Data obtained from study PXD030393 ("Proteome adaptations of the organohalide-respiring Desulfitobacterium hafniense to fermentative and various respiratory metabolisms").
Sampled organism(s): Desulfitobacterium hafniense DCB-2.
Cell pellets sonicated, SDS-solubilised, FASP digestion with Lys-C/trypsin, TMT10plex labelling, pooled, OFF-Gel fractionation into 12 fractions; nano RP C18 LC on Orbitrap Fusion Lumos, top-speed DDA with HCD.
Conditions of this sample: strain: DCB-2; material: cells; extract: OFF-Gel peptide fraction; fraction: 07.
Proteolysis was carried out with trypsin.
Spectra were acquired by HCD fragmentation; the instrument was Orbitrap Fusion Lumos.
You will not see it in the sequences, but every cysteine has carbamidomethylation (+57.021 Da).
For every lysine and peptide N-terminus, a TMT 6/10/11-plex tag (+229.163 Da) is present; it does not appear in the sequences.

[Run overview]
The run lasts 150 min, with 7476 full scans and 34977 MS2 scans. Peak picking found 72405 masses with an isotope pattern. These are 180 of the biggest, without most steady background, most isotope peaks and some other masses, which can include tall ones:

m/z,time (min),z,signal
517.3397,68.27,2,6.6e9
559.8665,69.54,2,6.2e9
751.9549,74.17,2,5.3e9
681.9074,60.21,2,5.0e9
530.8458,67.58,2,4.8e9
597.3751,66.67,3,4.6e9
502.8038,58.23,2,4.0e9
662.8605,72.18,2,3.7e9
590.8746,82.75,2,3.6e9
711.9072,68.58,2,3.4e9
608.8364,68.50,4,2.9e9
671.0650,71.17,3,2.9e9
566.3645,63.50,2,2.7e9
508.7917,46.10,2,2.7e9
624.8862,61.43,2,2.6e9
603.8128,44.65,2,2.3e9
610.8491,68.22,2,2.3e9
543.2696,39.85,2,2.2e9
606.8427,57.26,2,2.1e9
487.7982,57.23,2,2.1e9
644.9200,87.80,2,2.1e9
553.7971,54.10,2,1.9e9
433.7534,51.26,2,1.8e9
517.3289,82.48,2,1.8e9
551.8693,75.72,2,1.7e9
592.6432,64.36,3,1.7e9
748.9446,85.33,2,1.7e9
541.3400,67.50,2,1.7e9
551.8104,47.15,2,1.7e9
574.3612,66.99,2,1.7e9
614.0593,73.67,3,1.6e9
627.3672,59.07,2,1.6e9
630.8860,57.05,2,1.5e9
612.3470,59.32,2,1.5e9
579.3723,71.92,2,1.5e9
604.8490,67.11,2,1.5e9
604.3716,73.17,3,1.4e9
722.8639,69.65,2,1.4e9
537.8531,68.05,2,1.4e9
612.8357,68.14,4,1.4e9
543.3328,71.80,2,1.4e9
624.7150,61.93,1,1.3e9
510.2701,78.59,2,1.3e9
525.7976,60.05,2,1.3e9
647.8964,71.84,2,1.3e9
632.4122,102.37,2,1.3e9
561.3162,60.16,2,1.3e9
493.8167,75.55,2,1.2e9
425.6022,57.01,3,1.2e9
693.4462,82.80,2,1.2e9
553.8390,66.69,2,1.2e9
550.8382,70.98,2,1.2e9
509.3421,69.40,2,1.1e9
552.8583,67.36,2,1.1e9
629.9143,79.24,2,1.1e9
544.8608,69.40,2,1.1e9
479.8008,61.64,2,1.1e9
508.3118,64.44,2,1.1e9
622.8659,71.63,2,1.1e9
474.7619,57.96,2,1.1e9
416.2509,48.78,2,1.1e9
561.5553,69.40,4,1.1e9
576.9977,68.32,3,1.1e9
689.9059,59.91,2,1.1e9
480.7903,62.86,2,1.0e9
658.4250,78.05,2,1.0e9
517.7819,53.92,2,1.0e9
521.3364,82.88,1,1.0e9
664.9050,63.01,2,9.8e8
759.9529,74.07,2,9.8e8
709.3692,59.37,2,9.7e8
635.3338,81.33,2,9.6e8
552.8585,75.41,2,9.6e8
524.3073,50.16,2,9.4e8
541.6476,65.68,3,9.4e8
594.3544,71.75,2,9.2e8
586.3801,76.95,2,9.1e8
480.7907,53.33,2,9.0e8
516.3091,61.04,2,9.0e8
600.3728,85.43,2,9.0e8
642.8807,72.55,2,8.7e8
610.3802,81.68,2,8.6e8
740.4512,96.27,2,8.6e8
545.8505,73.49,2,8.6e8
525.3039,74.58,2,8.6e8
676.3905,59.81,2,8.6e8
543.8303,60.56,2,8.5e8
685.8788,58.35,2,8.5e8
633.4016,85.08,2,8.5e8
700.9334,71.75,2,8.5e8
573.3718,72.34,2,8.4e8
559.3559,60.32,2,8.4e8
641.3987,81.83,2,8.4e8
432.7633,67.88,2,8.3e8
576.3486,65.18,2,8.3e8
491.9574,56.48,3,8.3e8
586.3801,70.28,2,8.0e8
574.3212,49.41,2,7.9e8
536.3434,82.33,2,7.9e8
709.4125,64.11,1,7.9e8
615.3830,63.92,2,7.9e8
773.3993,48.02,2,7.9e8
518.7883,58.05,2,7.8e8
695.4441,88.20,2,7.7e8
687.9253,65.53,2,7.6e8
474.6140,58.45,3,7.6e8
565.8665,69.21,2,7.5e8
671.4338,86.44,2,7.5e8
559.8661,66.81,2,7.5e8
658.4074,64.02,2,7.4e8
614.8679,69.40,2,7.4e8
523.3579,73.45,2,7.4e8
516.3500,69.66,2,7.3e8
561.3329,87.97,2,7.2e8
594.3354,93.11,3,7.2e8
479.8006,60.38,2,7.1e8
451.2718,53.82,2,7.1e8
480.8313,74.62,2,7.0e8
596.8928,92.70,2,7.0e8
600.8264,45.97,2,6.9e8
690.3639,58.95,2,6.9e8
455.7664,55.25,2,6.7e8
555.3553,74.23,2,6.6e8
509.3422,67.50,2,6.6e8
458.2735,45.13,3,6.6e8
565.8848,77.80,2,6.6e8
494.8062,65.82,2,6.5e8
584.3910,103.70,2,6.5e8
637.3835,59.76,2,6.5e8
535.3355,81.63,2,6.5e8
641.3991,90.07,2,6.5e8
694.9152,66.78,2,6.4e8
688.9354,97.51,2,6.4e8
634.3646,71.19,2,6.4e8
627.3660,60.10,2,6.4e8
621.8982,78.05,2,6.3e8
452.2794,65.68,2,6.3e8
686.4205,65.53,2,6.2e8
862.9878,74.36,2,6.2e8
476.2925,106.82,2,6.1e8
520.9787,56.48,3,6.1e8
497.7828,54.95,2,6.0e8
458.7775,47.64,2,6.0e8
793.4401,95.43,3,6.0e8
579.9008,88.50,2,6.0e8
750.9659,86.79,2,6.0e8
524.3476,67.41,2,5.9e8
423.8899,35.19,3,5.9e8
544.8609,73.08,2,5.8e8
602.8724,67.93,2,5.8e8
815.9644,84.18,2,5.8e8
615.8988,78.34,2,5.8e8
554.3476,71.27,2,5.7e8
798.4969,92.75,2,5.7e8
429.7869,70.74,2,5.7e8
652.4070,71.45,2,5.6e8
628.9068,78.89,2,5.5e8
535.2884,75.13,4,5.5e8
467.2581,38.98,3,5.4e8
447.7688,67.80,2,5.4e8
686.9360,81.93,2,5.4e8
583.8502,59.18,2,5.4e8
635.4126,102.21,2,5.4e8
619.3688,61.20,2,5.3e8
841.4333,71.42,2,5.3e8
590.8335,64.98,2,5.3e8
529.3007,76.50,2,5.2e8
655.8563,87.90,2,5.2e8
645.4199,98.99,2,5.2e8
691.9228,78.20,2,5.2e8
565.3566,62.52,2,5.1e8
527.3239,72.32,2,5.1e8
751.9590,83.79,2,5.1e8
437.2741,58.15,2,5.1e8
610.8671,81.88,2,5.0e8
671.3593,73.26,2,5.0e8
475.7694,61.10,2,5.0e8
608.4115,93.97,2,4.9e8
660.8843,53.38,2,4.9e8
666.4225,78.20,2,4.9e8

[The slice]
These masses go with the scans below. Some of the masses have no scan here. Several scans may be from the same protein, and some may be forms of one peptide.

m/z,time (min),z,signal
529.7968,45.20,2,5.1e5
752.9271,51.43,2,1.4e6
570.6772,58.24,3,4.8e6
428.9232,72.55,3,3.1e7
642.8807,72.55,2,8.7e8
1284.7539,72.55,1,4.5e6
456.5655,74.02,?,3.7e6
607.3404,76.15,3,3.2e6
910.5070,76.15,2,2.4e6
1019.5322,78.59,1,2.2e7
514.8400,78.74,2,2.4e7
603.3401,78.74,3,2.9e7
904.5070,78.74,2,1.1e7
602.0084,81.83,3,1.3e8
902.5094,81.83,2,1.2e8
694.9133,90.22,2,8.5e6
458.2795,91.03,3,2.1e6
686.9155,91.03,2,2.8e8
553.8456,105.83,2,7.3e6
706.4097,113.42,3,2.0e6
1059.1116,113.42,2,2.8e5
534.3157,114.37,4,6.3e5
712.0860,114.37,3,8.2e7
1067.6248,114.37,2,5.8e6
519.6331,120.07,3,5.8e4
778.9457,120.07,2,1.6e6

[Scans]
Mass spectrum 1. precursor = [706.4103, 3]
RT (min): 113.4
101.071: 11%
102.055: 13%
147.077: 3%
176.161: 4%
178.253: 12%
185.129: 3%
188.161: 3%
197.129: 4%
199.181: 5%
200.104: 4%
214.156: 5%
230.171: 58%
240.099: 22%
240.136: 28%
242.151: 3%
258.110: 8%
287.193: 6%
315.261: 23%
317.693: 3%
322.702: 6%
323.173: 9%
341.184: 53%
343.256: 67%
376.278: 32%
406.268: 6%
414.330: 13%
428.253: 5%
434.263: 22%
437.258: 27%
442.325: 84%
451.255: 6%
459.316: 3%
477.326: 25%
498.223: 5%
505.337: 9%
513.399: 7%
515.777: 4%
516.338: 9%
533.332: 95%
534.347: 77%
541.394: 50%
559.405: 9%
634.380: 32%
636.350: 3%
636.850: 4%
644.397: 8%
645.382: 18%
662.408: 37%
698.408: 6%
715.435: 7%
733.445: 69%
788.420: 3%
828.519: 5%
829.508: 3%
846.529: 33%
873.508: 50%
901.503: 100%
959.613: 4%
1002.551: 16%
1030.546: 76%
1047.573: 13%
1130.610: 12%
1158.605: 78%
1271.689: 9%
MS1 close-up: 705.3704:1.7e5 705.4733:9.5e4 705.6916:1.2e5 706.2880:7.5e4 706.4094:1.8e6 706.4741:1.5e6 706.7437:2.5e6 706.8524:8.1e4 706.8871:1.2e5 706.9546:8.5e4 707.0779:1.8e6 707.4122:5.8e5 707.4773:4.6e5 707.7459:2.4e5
Assignments: 376.278: y1, 477.326: y2, 534.347: y3, 662.408: y4, 733.445: y5, 846.529: y6, 959.613: y7, 287.193: b1, 434.263: b2, 533.332: b3, 634.380: b4, 788.420: b6, 901.503: b7, 1030.546: b8, 1158.605: b9, 1271.689: b10, 459.316: y2-18, 516.338: y3-18, 644.397: y4-18, 645.382: y4-17, 322.702: y4-18^2+, 715.435: y5-18, 828.519: y6-18, 829.508: y6-17, 406.268: a2, 505.337: a3, 873.508: a7, 1002.551: a8, 1130.610: a9, 185.129: int. IA, 200.104: int. AQ, 214.156: int. QI-28, 240.099: int. EQ-18, 242.151: int. QI, 258.110: int. EQ, 101.071: imm Q, 102.055: imm E, 230.171: intact tag
Peptide candidates:
* GFVTN[-17.0265]GLEQIIAQGTK, 70%

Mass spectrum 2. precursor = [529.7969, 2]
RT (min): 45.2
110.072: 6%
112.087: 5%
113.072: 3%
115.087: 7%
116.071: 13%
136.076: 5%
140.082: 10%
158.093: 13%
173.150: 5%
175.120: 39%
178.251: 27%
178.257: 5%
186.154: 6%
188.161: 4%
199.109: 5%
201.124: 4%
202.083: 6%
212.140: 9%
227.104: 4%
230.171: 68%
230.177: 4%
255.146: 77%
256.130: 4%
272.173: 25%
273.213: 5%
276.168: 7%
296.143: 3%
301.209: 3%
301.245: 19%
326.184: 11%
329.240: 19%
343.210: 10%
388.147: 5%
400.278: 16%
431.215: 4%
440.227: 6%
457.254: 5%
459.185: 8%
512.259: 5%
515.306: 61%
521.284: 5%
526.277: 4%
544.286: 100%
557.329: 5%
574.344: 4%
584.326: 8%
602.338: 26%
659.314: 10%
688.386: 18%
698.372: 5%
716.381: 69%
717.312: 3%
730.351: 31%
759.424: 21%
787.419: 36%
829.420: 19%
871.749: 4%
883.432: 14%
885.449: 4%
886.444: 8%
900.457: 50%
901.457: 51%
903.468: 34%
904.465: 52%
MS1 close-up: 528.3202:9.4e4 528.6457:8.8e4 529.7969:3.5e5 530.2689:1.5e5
Assignments: 175.120: y1, 272.173: y2, 343.210: y3, 457.254: y4, 544.286: y5, 659.314: y6, 730.351: y7, 329.240: b1, 400.278: b2, 515.306: b3, 602.338: b4, 716.381: b5, 787.419: b6, 158.093: y1-17, 255.146: y2-17, 326.184: y3-17, 440.227: y4-17, 526.277: y5-18, 584.326: b4-18, 698.372: b5-18, 301.245: a1, 574.344: a4, 688.386: a5, 759.424: a6, 521.284: precursor-17^2+, 202.083: int. SN, 388.147: int. ADSN, 112.087: imm R-17, 230.171: intact tag
Peptide candidates:
* VADSNAPR, 99%

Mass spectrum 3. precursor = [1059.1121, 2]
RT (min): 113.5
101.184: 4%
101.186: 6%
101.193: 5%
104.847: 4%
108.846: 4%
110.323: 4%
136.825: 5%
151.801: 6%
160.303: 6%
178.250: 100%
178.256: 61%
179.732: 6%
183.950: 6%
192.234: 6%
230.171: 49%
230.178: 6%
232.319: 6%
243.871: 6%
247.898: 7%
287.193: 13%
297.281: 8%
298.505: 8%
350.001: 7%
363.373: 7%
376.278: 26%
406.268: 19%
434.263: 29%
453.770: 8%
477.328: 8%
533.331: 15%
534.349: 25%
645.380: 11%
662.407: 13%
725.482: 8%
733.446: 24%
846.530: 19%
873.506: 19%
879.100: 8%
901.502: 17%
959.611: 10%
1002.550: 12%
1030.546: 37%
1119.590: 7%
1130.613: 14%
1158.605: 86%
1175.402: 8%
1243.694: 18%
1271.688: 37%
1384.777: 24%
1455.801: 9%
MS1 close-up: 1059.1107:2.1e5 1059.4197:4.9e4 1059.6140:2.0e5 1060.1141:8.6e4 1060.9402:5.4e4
Assignments: 376.278: y1, 477.328: y2, 534.349: y3, 662.407: y4, 733.446: y5, 846.530: y6, 959.611: y7, 287.193: b1, 434.263: b2, 533.331: b3, 901.502: b7, 1030.546: b8, 1158.605: b9, 1271.688: b10, 1384.777: b11, 1455.801: b12, 645.380: y4-17, 406.268: a2, 873.506: a7, 1002.550: a8, 1130.613: a9, 1243.694: a10, 230.171: intact tag
Peptide candidates:
* GFVTN[-17.0265]GLEQIIAQGTK, 70%

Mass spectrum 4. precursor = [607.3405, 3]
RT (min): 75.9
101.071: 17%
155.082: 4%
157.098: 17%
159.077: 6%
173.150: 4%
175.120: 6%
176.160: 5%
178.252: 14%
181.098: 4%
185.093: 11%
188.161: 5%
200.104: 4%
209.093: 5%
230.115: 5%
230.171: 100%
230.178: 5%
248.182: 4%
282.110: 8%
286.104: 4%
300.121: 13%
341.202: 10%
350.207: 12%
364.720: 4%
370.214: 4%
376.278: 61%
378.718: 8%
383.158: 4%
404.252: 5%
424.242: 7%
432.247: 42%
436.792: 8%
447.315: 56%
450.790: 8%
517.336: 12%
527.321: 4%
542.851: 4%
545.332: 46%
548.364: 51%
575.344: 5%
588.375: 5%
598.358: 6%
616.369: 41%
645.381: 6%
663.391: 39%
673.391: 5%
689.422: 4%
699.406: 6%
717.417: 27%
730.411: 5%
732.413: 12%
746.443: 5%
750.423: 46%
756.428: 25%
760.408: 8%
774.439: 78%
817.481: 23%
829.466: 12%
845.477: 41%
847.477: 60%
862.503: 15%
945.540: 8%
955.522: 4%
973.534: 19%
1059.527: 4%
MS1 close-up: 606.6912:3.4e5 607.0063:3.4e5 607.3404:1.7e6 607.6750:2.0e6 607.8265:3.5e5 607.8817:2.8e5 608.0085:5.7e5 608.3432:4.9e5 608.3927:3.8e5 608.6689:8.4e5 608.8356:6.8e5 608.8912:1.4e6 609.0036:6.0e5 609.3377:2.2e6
Assignments: 376.278: y1, 447.315: y2, 548.364: y3, 663.391: y4, 750.423: y5, 847.477: y6, 424.242: y6^2+, 432.247: b1, 545.332: b2, 616.369: b3, 717.417: b4, 774.439: b5, 845.477: b6, 973.534: b7, 645.381: y4-18, 732.413: y5-18, 829.466: y6-18, 527.321: b2-18, 598.358: b3-18, 699.406: b4-18, 756.428: b5-18, 955.522: b7-18, 404.252: a1, 517.336: a2, 588.375: a3, 689.422: a4, 746.443: a5, 817.481: a6, 945.540: a7, 157.098: int. PS-28, 159.077: int. TG, 185.093: int. PS, 200.104: int. AQ, 230.115: int. ATG, 282.110: int. PSD-18, 300.121: int. PSD, 101.071: imm Q, 230.171: intact tag
Peptide candidates:
* W[+15.9949]LATGAQPSDTAK, 90%

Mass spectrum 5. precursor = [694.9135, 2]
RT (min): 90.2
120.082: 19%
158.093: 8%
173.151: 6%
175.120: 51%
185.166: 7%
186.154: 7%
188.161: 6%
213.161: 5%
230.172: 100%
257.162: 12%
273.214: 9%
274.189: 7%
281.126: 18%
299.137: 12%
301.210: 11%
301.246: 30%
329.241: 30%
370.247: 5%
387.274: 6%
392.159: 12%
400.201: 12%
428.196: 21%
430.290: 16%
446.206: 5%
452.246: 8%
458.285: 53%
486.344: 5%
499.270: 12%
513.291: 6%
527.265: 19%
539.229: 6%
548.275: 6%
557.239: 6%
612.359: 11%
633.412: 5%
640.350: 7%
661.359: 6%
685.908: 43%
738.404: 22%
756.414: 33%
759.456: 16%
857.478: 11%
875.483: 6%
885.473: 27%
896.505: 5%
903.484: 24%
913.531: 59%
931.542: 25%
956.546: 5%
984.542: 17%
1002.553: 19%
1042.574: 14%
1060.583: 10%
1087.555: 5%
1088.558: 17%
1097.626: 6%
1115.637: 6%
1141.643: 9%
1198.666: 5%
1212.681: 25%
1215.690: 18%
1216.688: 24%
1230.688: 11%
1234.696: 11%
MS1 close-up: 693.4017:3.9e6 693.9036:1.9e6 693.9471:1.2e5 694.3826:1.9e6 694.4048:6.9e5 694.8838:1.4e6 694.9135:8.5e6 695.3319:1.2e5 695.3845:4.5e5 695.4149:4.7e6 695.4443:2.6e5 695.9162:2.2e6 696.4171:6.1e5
Assignments: 175.120: y1, 274.189: y2, 387.274: y3, 486.344: y4, 633.412: y5, 931.542: y8, 1060.583: y9, 329.241: b1, 458.285: b2, 756.414: b5, 903.484: b6, 1002.553: b7, 1115.637: b8, 158.093: y1-17, 257.162: y2-17, 370.247: y3-17, 1042.574: y9-18, 738.404: b5-18, 885.473: b6-18, 984.542: b7-18, 1097.626: b8-18, 301.246: a1, 430.290: a2, 875.483: a6, 685.908: precursor-18^2+, 185.166: int. VI-28, 213.161: int. VI, 299.137: int. P[+15.9949]GQ, 446.206: int. P[+15.9949]GQF, 120.082: imm F, 230.172: intact tag
Peptide candidates:
* VEP[+15.9949]GQFVIVR, 55%

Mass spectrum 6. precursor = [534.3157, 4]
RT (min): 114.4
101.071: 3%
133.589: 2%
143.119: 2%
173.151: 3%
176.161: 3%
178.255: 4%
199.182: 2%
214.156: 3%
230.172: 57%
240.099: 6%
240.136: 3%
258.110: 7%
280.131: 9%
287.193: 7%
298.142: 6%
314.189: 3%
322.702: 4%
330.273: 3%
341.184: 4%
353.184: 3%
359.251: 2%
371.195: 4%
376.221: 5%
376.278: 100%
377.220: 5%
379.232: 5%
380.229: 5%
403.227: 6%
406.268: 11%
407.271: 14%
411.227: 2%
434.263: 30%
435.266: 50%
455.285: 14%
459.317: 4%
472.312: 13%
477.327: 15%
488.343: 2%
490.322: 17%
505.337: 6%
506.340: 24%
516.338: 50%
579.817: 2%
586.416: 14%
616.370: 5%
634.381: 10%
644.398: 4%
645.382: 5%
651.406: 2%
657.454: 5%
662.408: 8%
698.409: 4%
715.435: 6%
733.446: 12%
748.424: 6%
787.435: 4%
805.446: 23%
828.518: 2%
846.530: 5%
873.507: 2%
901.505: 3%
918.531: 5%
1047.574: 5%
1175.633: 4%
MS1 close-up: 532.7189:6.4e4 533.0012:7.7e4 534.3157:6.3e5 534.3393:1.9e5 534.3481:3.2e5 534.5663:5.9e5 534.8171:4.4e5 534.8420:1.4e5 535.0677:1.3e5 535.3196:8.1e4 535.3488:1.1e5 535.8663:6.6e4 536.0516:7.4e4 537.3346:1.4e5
Assignments: 376.278: y1, 477.327: y2, 662.408: y4, 733.446: y5, 846.530: y6, 287.193: b1, 434.263: b2, 634.381: b4, 748.424: b5, 805.446: b6, 918.531: b7, 1047.574: b8, 1175.633: b9, 359.251: y1-17, 459.317: y2-18, 516.338: y3-18, 644.398: y4-18, 645.382: y4-17, 322.702: y4-18^2+, 715.435: y5-18, 828.518: y6-18, 616.370: b4-18, 787.435: b6-18, 901.505: b7-17, 406.268: a2, 505.337: a3, 240.099: int. EQ-18, 258.110: int. EQ, 353.184: int. LEQ-18, 371.195: int. LEQ, 101.071: imm Q, 230.172: intact tag
Peptide candidates:
* GFVTNGLEQIIAQGTK, 99%

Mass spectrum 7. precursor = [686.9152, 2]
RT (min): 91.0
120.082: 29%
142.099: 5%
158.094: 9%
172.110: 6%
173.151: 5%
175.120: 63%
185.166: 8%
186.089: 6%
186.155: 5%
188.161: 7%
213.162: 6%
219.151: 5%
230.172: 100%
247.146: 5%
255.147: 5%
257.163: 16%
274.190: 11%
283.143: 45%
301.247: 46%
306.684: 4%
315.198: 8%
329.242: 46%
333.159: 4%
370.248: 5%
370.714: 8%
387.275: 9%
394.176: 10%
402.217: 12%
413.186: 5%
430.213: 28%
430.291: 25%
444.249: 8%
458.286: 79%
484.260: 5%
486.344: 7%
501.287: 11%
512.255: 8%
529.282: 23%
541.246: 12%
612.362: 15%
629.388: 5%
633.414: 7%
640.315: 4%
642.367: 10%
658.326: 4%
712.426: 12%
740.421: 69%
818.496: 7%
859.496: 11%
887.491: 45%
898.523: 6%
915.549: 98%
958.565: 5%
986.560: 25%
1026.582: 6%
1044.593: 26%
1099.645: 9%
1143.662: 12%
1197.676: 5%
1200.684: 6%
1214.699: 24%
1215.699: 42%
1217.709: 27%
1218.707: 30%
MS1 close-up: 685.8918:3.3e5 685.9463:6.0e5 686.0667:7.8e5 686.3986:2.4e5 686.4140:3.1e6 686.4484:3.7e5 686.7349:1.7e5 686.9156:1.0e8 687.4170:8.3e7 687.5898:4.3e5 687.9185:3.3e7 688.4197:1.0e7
Assignments: 175.120: y1, 274.190: y2, 387.275: y3, 486.344: y4, 633.414: y5, 818.496: y7, 915.549: y8, 1044.593: y9, 329.242: b1, 458.286: b2, 612.362: b4, 740.421: b5, 887.491: b6, 986.560: b7, 1099.645: b8, 158.094: y1-17, 257.163: y2-17, 370.248: y3-17, 898.523: y8-17, 1026.582: y9-18, 301.247: a1, 430.291: a2, 712.426: a5, 859.496: a6, 958.565: a7, 185.166: int. VI-28, 186.089: int. GQ, 213.162: int. VI, 219.151: int. FV-28, 247.146: int. FV, 283.143: int. PGQ, 333.159: int. GQF, 430.213: int. PGQF, 529.282: int. PGQFV, 642.367: int. PGQFVI, 120.082: imm F, 230.172: intact tag
Peptide candidates:
* VEPGQFVIVR, 99%

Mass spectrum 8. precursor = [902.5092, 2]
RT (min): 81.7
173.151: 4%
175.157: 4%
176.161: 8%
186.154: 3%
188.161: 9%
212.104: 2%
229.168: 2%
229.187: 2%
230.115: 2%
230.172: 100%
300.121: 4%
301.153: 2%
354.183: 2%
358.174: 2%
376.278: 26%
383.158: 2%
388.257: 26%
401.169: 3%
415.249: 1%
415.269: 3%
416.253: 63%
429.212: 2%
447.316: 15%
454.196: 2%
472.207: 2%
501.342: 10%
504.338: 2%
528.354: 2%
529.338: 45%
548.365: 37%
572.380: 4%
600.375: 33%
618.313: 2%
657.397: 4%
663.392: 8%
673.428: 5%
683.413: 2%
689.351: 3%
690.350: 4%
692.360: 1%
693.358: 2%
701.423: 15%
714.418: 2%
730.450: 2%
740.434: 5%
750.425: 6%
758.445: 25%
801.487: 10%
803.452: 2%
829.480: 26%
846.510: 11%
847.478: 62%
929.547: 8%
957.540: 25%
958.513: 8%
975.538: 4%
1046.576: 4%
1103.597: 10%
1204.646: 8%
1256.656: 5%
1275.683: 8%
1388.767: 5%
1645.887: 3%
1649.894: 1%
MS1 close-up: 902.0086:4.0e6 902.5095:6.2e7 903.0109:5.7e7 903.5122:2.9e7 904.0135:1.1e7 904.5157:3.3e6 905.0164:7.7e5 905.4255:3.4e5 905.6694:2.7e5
Against scan 4, this peptide measures about 16.00 Da lighter. Shared peaks include that scan's y1, y2, y3, y4, y5 and y6. Moved by the same mass: that scan's b1 to 416.253, b2 to 529.338, b3 to 600.375, b4 to 701.423, b5 to 758.445.
Assignments: 376.278: y1, 447.316: y2, 548.365: y3, 663.392: y4, 750.425: y5, 847.478: y6, 975.538: y7, 1046.576: y8, 1103.597: y9, 1204.646: y10, 1275.683: y11, 1388.767: y12, 416.253: b1, 529.338: b2, 600.375: b3, 701.423: b4, 758.445: b5, 829.480: b6, 957.540: b7, 1256.656: b10, 958.513: y7-17, 683.413: b4-18, 740.434: b5-18, 388.257: a1, 501.342: a2, 572.380: a3, 673.428: a4, 730.450: a5, 801.487: a6, 929.547: a7, 212.104: int. ATG-18, 230.115: int. ATG, 300.121: int. PSD, 301.153: int. ATGA, 358.174: int. TGAQ, 401.169: int. PSDT, 472.207: int. PSDTA, 230.172: intact tag
Peptide candidates:
* WLATGAQPSDTAK, 99%

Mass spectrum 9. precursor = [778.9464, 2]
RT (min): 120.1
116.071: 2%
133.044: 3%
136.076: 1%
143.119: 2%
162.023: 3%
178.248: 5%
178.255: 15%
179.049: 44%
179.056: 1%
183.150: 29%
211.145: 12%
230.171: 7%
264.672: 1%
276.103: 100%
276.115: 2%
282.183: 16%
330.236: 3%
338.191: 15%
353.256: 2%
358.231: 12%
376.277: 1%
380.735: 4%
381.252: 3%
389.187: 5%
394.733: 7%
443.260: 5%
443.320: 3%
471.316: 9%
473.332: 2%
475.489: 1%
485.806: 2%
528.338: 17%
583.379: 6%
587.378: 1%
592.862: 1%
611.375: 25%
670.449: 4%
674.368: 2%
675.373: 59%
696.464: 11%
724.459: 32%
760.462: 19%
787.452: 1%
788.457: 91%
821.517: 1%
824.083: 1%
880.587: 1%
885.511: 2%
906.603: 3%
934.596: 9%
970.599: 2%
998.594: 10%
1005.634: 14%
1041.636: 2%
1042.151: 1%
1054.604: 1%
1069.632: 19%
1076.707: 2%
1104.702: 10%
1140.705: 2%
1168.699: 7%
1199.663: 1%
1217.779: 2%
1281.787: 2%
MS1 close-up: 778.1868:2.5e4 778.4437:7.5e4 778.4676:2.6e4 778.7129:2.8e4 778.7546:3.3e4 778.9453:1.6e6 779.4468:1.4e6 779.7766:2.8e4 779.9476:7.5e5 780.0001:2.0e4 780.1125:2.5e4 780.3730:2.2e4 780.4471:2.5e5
Assignments: 179.049: y1, 276.103: y2, 389.187: y3, 1199.663: y11, 358.231: b1, 471.316: b2, 528.338: b3, 675.373: b4, 788.457: b5, 885.511: b6, 998.594: b7, 1069.632: b8, 1168.699: b9, 1281.787: b10, 611.375: b4-64, 724.459: b5-64, 821.517: b6-64, 934.596: b7-64, 1005.634: b8-64, 1104.702: b9-64, 330.236: a1, 443.320: a2, 760.462: a5, 970.599: a7, 1041.636: a8, 1140.705: a9, 183.150: int. IP-28, 211.145: int. IP, 282.183: int. PIA, 381.252: int. PIAV, 133.044: imm C(cam), 230.171: intact tag
Peptide candidates:
* QLGM[+15.9949]IPIAVLPC, 99%

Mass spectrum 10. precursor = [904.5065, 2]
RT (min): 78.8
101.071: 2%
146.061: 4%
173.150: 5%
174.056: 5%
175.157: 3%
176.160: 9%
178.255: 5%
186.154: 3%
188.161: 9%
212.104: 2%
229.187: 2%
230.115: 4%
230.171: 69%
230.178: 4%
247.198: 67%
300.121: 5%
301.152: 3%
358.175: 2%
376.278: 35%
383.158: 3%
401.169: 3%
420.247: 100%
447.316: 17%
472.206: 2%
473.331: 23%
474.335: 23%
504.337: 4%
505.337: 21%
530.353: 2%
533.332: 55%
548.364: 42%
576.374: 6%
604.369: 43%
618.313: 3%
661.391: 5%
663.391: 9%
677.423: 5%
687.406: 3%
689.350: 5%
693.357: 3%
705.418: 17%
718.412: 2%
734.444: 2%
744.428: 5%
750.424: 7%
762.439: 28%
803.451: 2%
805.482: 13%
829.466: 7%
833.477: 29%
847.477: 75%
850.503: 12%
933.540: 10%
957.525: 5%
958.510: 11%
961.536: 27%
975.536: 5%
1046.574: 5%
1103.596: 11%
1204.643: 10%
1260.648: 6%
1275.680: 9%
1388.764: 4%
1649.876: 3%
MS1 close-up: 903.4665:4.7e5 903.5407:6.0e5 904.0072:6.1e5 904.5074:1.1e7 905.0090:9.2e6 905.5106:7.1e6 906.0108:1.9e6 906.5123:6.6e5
Relative to scan 8, this peptide measures about 3.99 Da heavier. The peaks in common include scan 8's y5, y6, y7, y8, y9, y10, y11 and y12. Moved by the same mass: that scan's b1 to 420.247, b2 to 533.332, b3 to 604.369, b4 to 705.418, b5 to 762.439.
Assignments: 376.278: y1, 447.316: y2, 548.364: y3, 663.391: y4, 750.424: y5, 847.477: y6, 975.536: y7, 1046.574: y8, 1103.596: y9, 1204.643: y10, 1275.680: y11, 1388.764: y12, 420.247: b1, 533.332: b2, 604.369: b3, 705.418: b4, 762.439: b5, 833.477: b6, 961.536: b7, 1260.648: b10, 530.353: y3-18, 829.466: y6-18, 957.525: y7-18, 958.510: y7-17, 687.406: b4-18, 744.428: b5-18, 505.337: a2, 576.374: a3, 677.423: a4, 734.444: a5, 805.482: a6, 933.540: a7, 212.104: int. ATG-18, 230.115: int. ATG, 300.121: int. PSD, 301.152: int. ATGA, 358.175: int. TGAQ, 401.169: int. PSDT, 472.206: int. PSDTA, 101.071: imm Q, 230.171: intact tag
Peptide candidates:
* W[+3.9949]LATGAQPSDTAK, 90%

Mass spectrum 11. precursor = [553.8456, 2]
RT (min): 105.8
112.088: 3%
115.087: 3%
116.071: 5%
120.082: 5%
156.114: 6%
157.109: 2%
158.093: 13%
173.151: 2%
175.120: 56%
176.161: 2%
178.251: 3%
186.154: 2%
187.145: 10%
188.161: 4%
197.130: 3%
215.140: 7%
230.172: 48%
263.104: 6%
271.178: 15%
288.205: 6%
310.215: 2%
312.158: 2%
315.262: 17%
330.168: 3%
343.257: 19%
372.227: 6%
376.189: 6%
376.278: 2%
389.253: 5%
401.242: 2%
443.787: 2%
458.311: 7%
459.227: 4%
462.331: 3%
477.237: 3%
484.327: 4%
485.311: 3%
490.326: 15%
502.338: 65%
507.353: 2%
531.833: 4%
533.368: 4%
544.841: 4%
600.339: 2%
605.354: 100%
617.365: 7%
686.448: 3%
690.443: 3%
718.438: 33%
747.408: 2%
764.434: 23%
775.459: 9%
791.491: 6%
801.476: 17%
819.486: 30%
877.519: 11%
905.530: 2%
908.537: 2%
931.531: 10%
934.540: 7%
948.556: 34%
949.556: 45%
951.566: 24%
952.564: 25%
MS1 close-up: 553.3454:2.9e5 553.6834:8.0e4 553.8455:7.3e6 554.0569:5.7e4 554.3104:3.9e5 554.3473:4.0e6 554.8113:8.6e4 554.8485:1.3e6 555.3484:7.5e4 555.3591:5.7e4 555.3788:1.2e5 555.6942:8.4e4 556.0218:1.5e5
Assignments: 175.120: y1, 288.205: y2, 389.253: y3, 502.338: y4, 617.365: y5, 764.434: y6, 343.257: b1, 490.326: b2, 605.354: b3, 718.438: b4, 819.486: b5, 157.109: y1-18, 158.093: y1-17, 271.178: y2-17, 372.227: y3-17, 484.327: y4-18, 485.311: y4-17, 600.339: y5-17, 747.408: y6-17, 801.476: b5-18, 315.262: a1, 462.331: a2, 690.443: a4, 791.491: a5, 544.841: precursor-18^2+, 187.145: int. LT-28, 197.130: int. LT-18, 215.140: int. LT, 263.104: int. FD, 312.158: int. DLT-18, 330.168: int. DLT, 376.189: int. FDL, 477.237: int. FDLT, 112.088: imm R-17, 120.082: imm F, 230.172: intact tag
Peptide candidates:
* IFDLTLR, 99%

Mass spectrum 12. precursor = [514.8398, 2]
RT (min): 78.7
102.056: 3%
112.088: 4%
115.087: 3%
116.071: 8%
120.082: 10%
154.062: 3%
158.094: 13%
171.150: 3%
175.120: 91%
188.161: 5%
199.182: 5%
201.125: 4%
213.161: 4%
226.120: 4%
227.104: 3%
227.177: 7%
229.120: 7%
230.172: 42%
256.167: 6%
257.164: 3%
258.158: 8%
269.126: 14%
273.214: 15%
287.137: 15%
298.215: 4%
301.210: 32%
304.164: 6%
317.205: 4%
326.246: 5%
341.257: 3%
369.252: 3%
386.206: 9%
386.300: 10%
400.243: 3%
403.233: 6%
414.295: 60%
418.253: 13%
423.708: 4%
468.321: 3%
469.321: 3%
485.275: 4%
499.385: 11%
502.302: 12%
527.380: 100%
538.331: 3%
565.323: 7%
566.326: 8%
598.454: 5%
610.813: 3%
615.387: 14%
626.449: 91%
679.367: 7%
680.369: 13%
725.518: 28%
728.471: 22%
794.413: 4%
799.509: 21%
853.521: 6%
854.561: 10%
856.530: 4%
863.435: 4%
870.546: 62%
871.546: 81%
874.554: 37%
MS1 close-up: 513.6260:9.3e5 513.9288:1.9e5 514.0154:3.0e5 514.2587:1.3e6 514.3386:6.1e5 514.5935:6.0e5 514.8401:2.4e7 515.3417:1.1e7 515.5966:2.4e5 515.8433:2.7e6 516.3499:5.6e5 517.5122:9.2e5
Assignments: 175.120: y1, 304.164: y2, 403.233: y3, 502.302: y4, 615.387: y5, 728.471: y6, 301.210: b1, 414.295: b2, 527.380: b3, 626.449: b4, 725.518: b5, 854.561: b6, 158.094: y1-17, 287.137: y2-17, 386.206: y3-17, 485.275: y4-17, 273.214: a1, 386.300: a2, 499.385: a3, 598.454: a4, 199.182: int. LI-28, 201.125: int. VE-28, 213.161: int. IV, 227.177: int. LI, 229.120: int. VE, 326.246: int. LIV, 102.056: imm E, 112.088: imm R-17, 230.172: intact tag
Peptide candidates:
* ALIVVER, 99%

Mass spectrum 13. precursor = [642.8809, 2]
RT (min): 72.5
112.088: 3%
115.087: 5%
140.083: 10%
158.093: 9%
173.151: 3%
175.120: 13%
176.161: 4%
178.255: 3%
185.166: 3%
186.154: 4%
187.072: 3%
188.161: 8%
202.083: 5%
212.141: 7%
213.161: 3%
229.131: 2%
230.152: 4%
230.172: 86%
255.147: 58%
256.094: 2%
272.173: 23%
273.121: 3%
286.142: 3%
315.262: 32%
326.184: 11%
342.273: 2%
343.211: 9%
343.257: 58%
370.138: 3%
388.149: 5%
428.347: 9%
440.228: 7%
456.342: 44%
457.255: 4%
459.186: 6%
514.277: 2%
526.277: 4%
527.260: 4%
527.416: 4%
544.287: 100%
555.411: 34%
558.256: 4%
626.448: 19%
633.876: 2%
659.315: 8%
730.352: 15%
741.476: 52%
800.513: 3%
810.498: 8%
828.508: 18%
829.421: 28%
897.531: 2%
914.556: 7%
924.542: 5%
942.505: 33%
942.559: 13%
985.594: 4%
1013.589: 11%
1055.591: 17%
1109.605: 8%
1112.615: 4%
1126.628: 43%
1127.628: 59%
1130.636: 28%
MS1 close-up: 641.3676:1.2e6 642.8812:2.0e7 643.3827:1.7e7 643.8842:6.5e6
Against scan 2, this peptide measures about 226.17 Da heavier. Shared peaks include scan 2's y1, y2, y3, y4, y5, y6 and y7. Moved by the same mass: scan 2's b1 to 555.411 (b3 here), b2 to 626.448 (b4 here), b3 to 741.476 (b5 here), b4 to 828.508 (b6 here), b5 to 942.559 (b7 here).
Assignments: 175.120: y1, 272.173: y2, 343.211: y3, 457.255: y4, 544.287: y5, 659.315: y6, 730.352: y7, 829.421: y8, 942.505: y9, 343.257: b1, 456.342: b2, 555.411: b3, 626.448: b4, 741.476: b5, 828.508: b6, 942.559: b7, 1013.589: b8, 158.093: y1-17, 255.147: y2-17, 326.184: y3-17, 440.228: y4-17, 526.277: y5-18, 527.260: y5-17, 810.498: b6-18, 924.542: b7-18, 315.262: a1, 428.347: a2, 527.416: a3, 800.513: a6, 914.556: a7, 985.594: a8, 633.876: precursor-18^2+, 185.166: int. IV-28, 187.072: int. AD, 202.083: int. SN, 213.161: int. IV, 273.121: int. SNA, 286.142: int. VAD, 388.149: int. ADSN, 112.088: imm R-17, 230.172: intact tag
Peptide candidates:
* LIVADSNAPR, 99%

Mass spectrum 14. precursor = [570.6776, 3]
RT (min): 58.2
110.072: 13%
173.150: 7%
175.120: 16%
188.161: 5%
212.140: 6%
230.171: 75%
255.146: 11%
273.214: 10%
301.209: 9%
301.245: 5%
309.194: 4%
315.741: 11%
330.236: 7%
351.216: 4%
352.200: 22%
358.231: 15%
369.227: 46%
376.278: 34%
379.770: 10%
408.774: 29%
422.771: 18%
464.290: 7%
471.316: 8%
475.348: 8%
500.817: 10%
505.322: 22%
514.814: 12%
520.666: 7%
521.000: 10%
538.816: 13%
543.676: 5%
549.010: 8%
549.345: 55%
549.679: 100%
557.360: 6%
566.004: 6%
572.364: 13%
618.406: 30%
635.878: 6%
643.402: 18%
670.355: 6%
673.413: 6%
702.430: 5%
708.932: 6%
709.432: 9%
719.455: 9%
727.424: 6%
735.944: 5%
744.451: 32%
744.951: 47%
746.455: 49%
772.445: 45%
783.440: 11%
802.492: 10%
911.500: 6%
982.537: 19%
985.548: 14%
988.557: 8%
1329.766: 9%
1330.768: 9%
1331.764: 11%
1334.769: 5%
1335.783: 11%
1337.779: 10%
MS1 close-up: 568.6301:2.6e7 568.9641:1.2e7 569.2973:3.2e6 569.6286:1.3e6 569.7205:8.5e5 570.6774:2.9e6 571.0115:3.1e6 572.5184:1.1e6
Assignments: 376.278: y1, 505.322: y2, 618.406: y3, 719.455: y4, 301.209: b1, 422.771: b4^2+, 702.430: y4-17, 802.492: y5-64, 988.557: y7-64, 273.214: a1, 549.345: precursor-64^3+, 230.171: intact tag, 549.679: precursor-64^3+ isotope
Peptide candidates:
* AKGEM[+15.9949]TIEK, 90%

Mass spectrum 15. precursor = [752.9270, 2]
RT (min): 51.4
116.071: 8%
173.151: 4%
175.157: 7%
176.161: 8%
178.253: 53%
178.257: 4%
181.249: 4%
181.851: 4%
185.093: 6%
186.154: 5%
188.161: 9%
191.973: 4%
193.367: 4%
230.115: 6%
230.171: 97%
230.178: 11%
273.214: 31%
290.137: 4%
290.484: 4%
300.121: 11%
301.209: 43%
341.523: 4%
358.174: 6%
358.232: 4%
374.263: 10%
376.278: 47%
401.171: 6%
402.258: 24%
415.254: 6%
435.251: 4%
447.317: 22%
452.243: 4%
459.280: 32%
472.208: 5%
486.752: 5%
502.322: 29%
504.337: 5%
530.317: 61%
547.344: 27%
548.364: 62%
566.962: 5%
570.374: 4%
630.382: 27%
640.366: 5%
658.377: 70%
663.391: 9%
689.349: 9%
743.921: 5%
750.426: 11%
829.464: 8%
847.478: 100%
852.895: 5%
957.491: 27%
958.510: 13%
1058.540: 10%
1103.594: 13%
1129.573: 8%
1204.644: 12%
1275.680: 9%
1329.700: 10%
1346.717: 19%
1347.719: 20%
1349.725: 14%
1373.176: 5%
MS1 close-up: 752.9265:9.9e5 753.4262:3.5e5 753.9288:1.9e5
Compared with scan 8, the neutral mass is about 299.16 Da lighter. The peaks in common include scan 8's y1, y2, y3, y4, y5, y6, y9 and y10. Moved by the same mass: scan 8's b3 to 301.209 (b1 here), b4 to 402.258 (b2 here), b5 to 459.280 (b3 here), b6 to 530.317 (b4 here), b7 to 658.377 (b5 here).
Assignments: 376.278: y1, 447.317: y2, 548.364: y3, 663.391: y4, 750.426: y5, 847.478: y6, 1103.594: y9, 1204.644: y10, 301.209: b1, 402.258: b2, 459.280: b3, 530.317: b4, 658.377: b5, 957.491: b8, 1058.540: b9, 1129.573: b10, 829.464: y6-18, 958.510: y7-17, 640.366: b5-18, 273.214: a1, 374.263: a2, 502.322: a4, 630.382: a5, 743.921: precursor-18^2+, 185.093: int. PS, 230.115: int. TGA, 300.121: int. PSD, 358.174: int. TGAQ, 401.171: int. PSDT, 472.208: int. PSDTA, 230.171: intact tag
Peptide candidates:
* ATGAQPSDTAK, 99%

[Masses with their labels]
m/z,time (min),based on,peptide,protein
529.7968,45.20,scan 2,VADSNAPR,rpsP
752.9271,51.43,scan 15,ATGAQPSDTAK,rpsP
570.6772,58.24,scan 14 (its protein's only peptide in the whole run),AKGEM[+15.9949]TIEK,PEGA domain-containing protein (B8FUM9) (rests on one peptide)
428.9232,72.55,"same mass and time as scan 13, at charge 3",LIVADSNAPR,rpsP
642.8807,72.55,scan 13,LIVADSNAPR,rpsP
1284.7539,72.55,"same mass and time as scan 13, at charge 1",LIVADSNAPR,rpsP
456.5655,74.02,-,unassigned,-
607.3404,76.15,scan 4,W[+15.9949]LATGAQPSDTAK,rpsP
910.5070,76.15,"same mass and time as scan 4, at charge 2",W[+15.9949]LATGAQPSDTAK,rpsP
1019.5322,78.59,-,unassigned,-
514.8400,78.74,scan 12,ALIVVER,era
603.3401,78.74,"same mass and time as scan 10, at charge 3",W[+3.9949]LATGAQPSDTAK,rpsP
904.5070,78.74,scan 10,W[+3.9949]LATGAQPSDTAK,rpsP
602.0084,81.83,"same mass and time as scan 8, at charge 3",WLATGAQPSDTAK,rpsP
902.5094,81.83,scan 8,WLATGAQPSDTAK,rpsP
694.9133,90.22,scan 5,VEP[+15.9949]GQFVIVR (uncertain),"Oxidoreductase FAD/NAD(P)-binding domain protein (B8FQ59), if the peptide is right"
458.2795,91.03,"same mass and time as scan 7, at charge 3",VEPGQFVIVR,Oxidoreductase FAD/NAD(P)-binding domain protein (B8FQ59)
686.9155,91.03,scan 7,VEPGQFVIVR,Oxidoreductase FAD/NAD(P)-binding domain protein (B8FQ59)
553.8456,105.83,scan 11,IFDLTLR,Dhaf_1245
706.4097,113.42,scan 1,GFVTN[-17.0265]GLEQIIAQGTK (uncertain),"Oxidoreductase FAD/NAD(P)-binding domain protein (B8FQ59), if the peptide is right"
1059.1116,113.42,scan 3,GFVTN[-17.0265]GLEQIIAQGTK (uncertain),"Oxidoreductase FAD/NAD(P)-binding domain protein (B8FQ59), if the peptide is right"
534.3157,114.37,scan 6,GFVTNGLEQIIAQGTK,Oxidoreductase FAD/NAD(P)-binding domain protein (B8FQ59)
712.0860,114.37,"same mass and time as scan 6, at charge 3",GFVTNGLEQIIAQGTK,Oxidoreductase FAD/NAD(P)-binding domain protein (B8FQ59)
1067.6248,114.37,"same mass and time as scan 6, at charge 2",GFVTNGLEQIIAQGTK,Oxidoreductase FAD/NAD(P)-binding domain protein (B8FQ59)
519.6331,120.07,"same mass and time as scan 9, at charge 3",QLGM[+15.9949]IPIAVLPC,Dhaf_1245
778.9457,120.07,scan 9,QLGM[+15.9949]IPIAVLPC,Dhaf_1245

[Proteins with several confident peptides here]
- Scans 2, 4, 8, 10, 13 and 15: 4 peptides of Small ribosomal subunit protein bS16 (rpsP, B8FRL6). These scans cover residues 20-29 and 59-71 of its 88 residues.
- Scans 6 and 7: 2 peptides of Oxidoreductase FAD/NAD(P)-binding domain protein (Dhaf_3502, B8FQ59). These scans cover residues 30-39 and 167-182 of its 282 residues. Scans 1, 3 and 5 may belong here too.
- Scans 9 and 11: 2 peptides of 4-hydroxy-2-oxovalerate aldolase (Dhaf_1245, B8G187). These scans cover residues 6-12 and 126-137 of its 333 residues.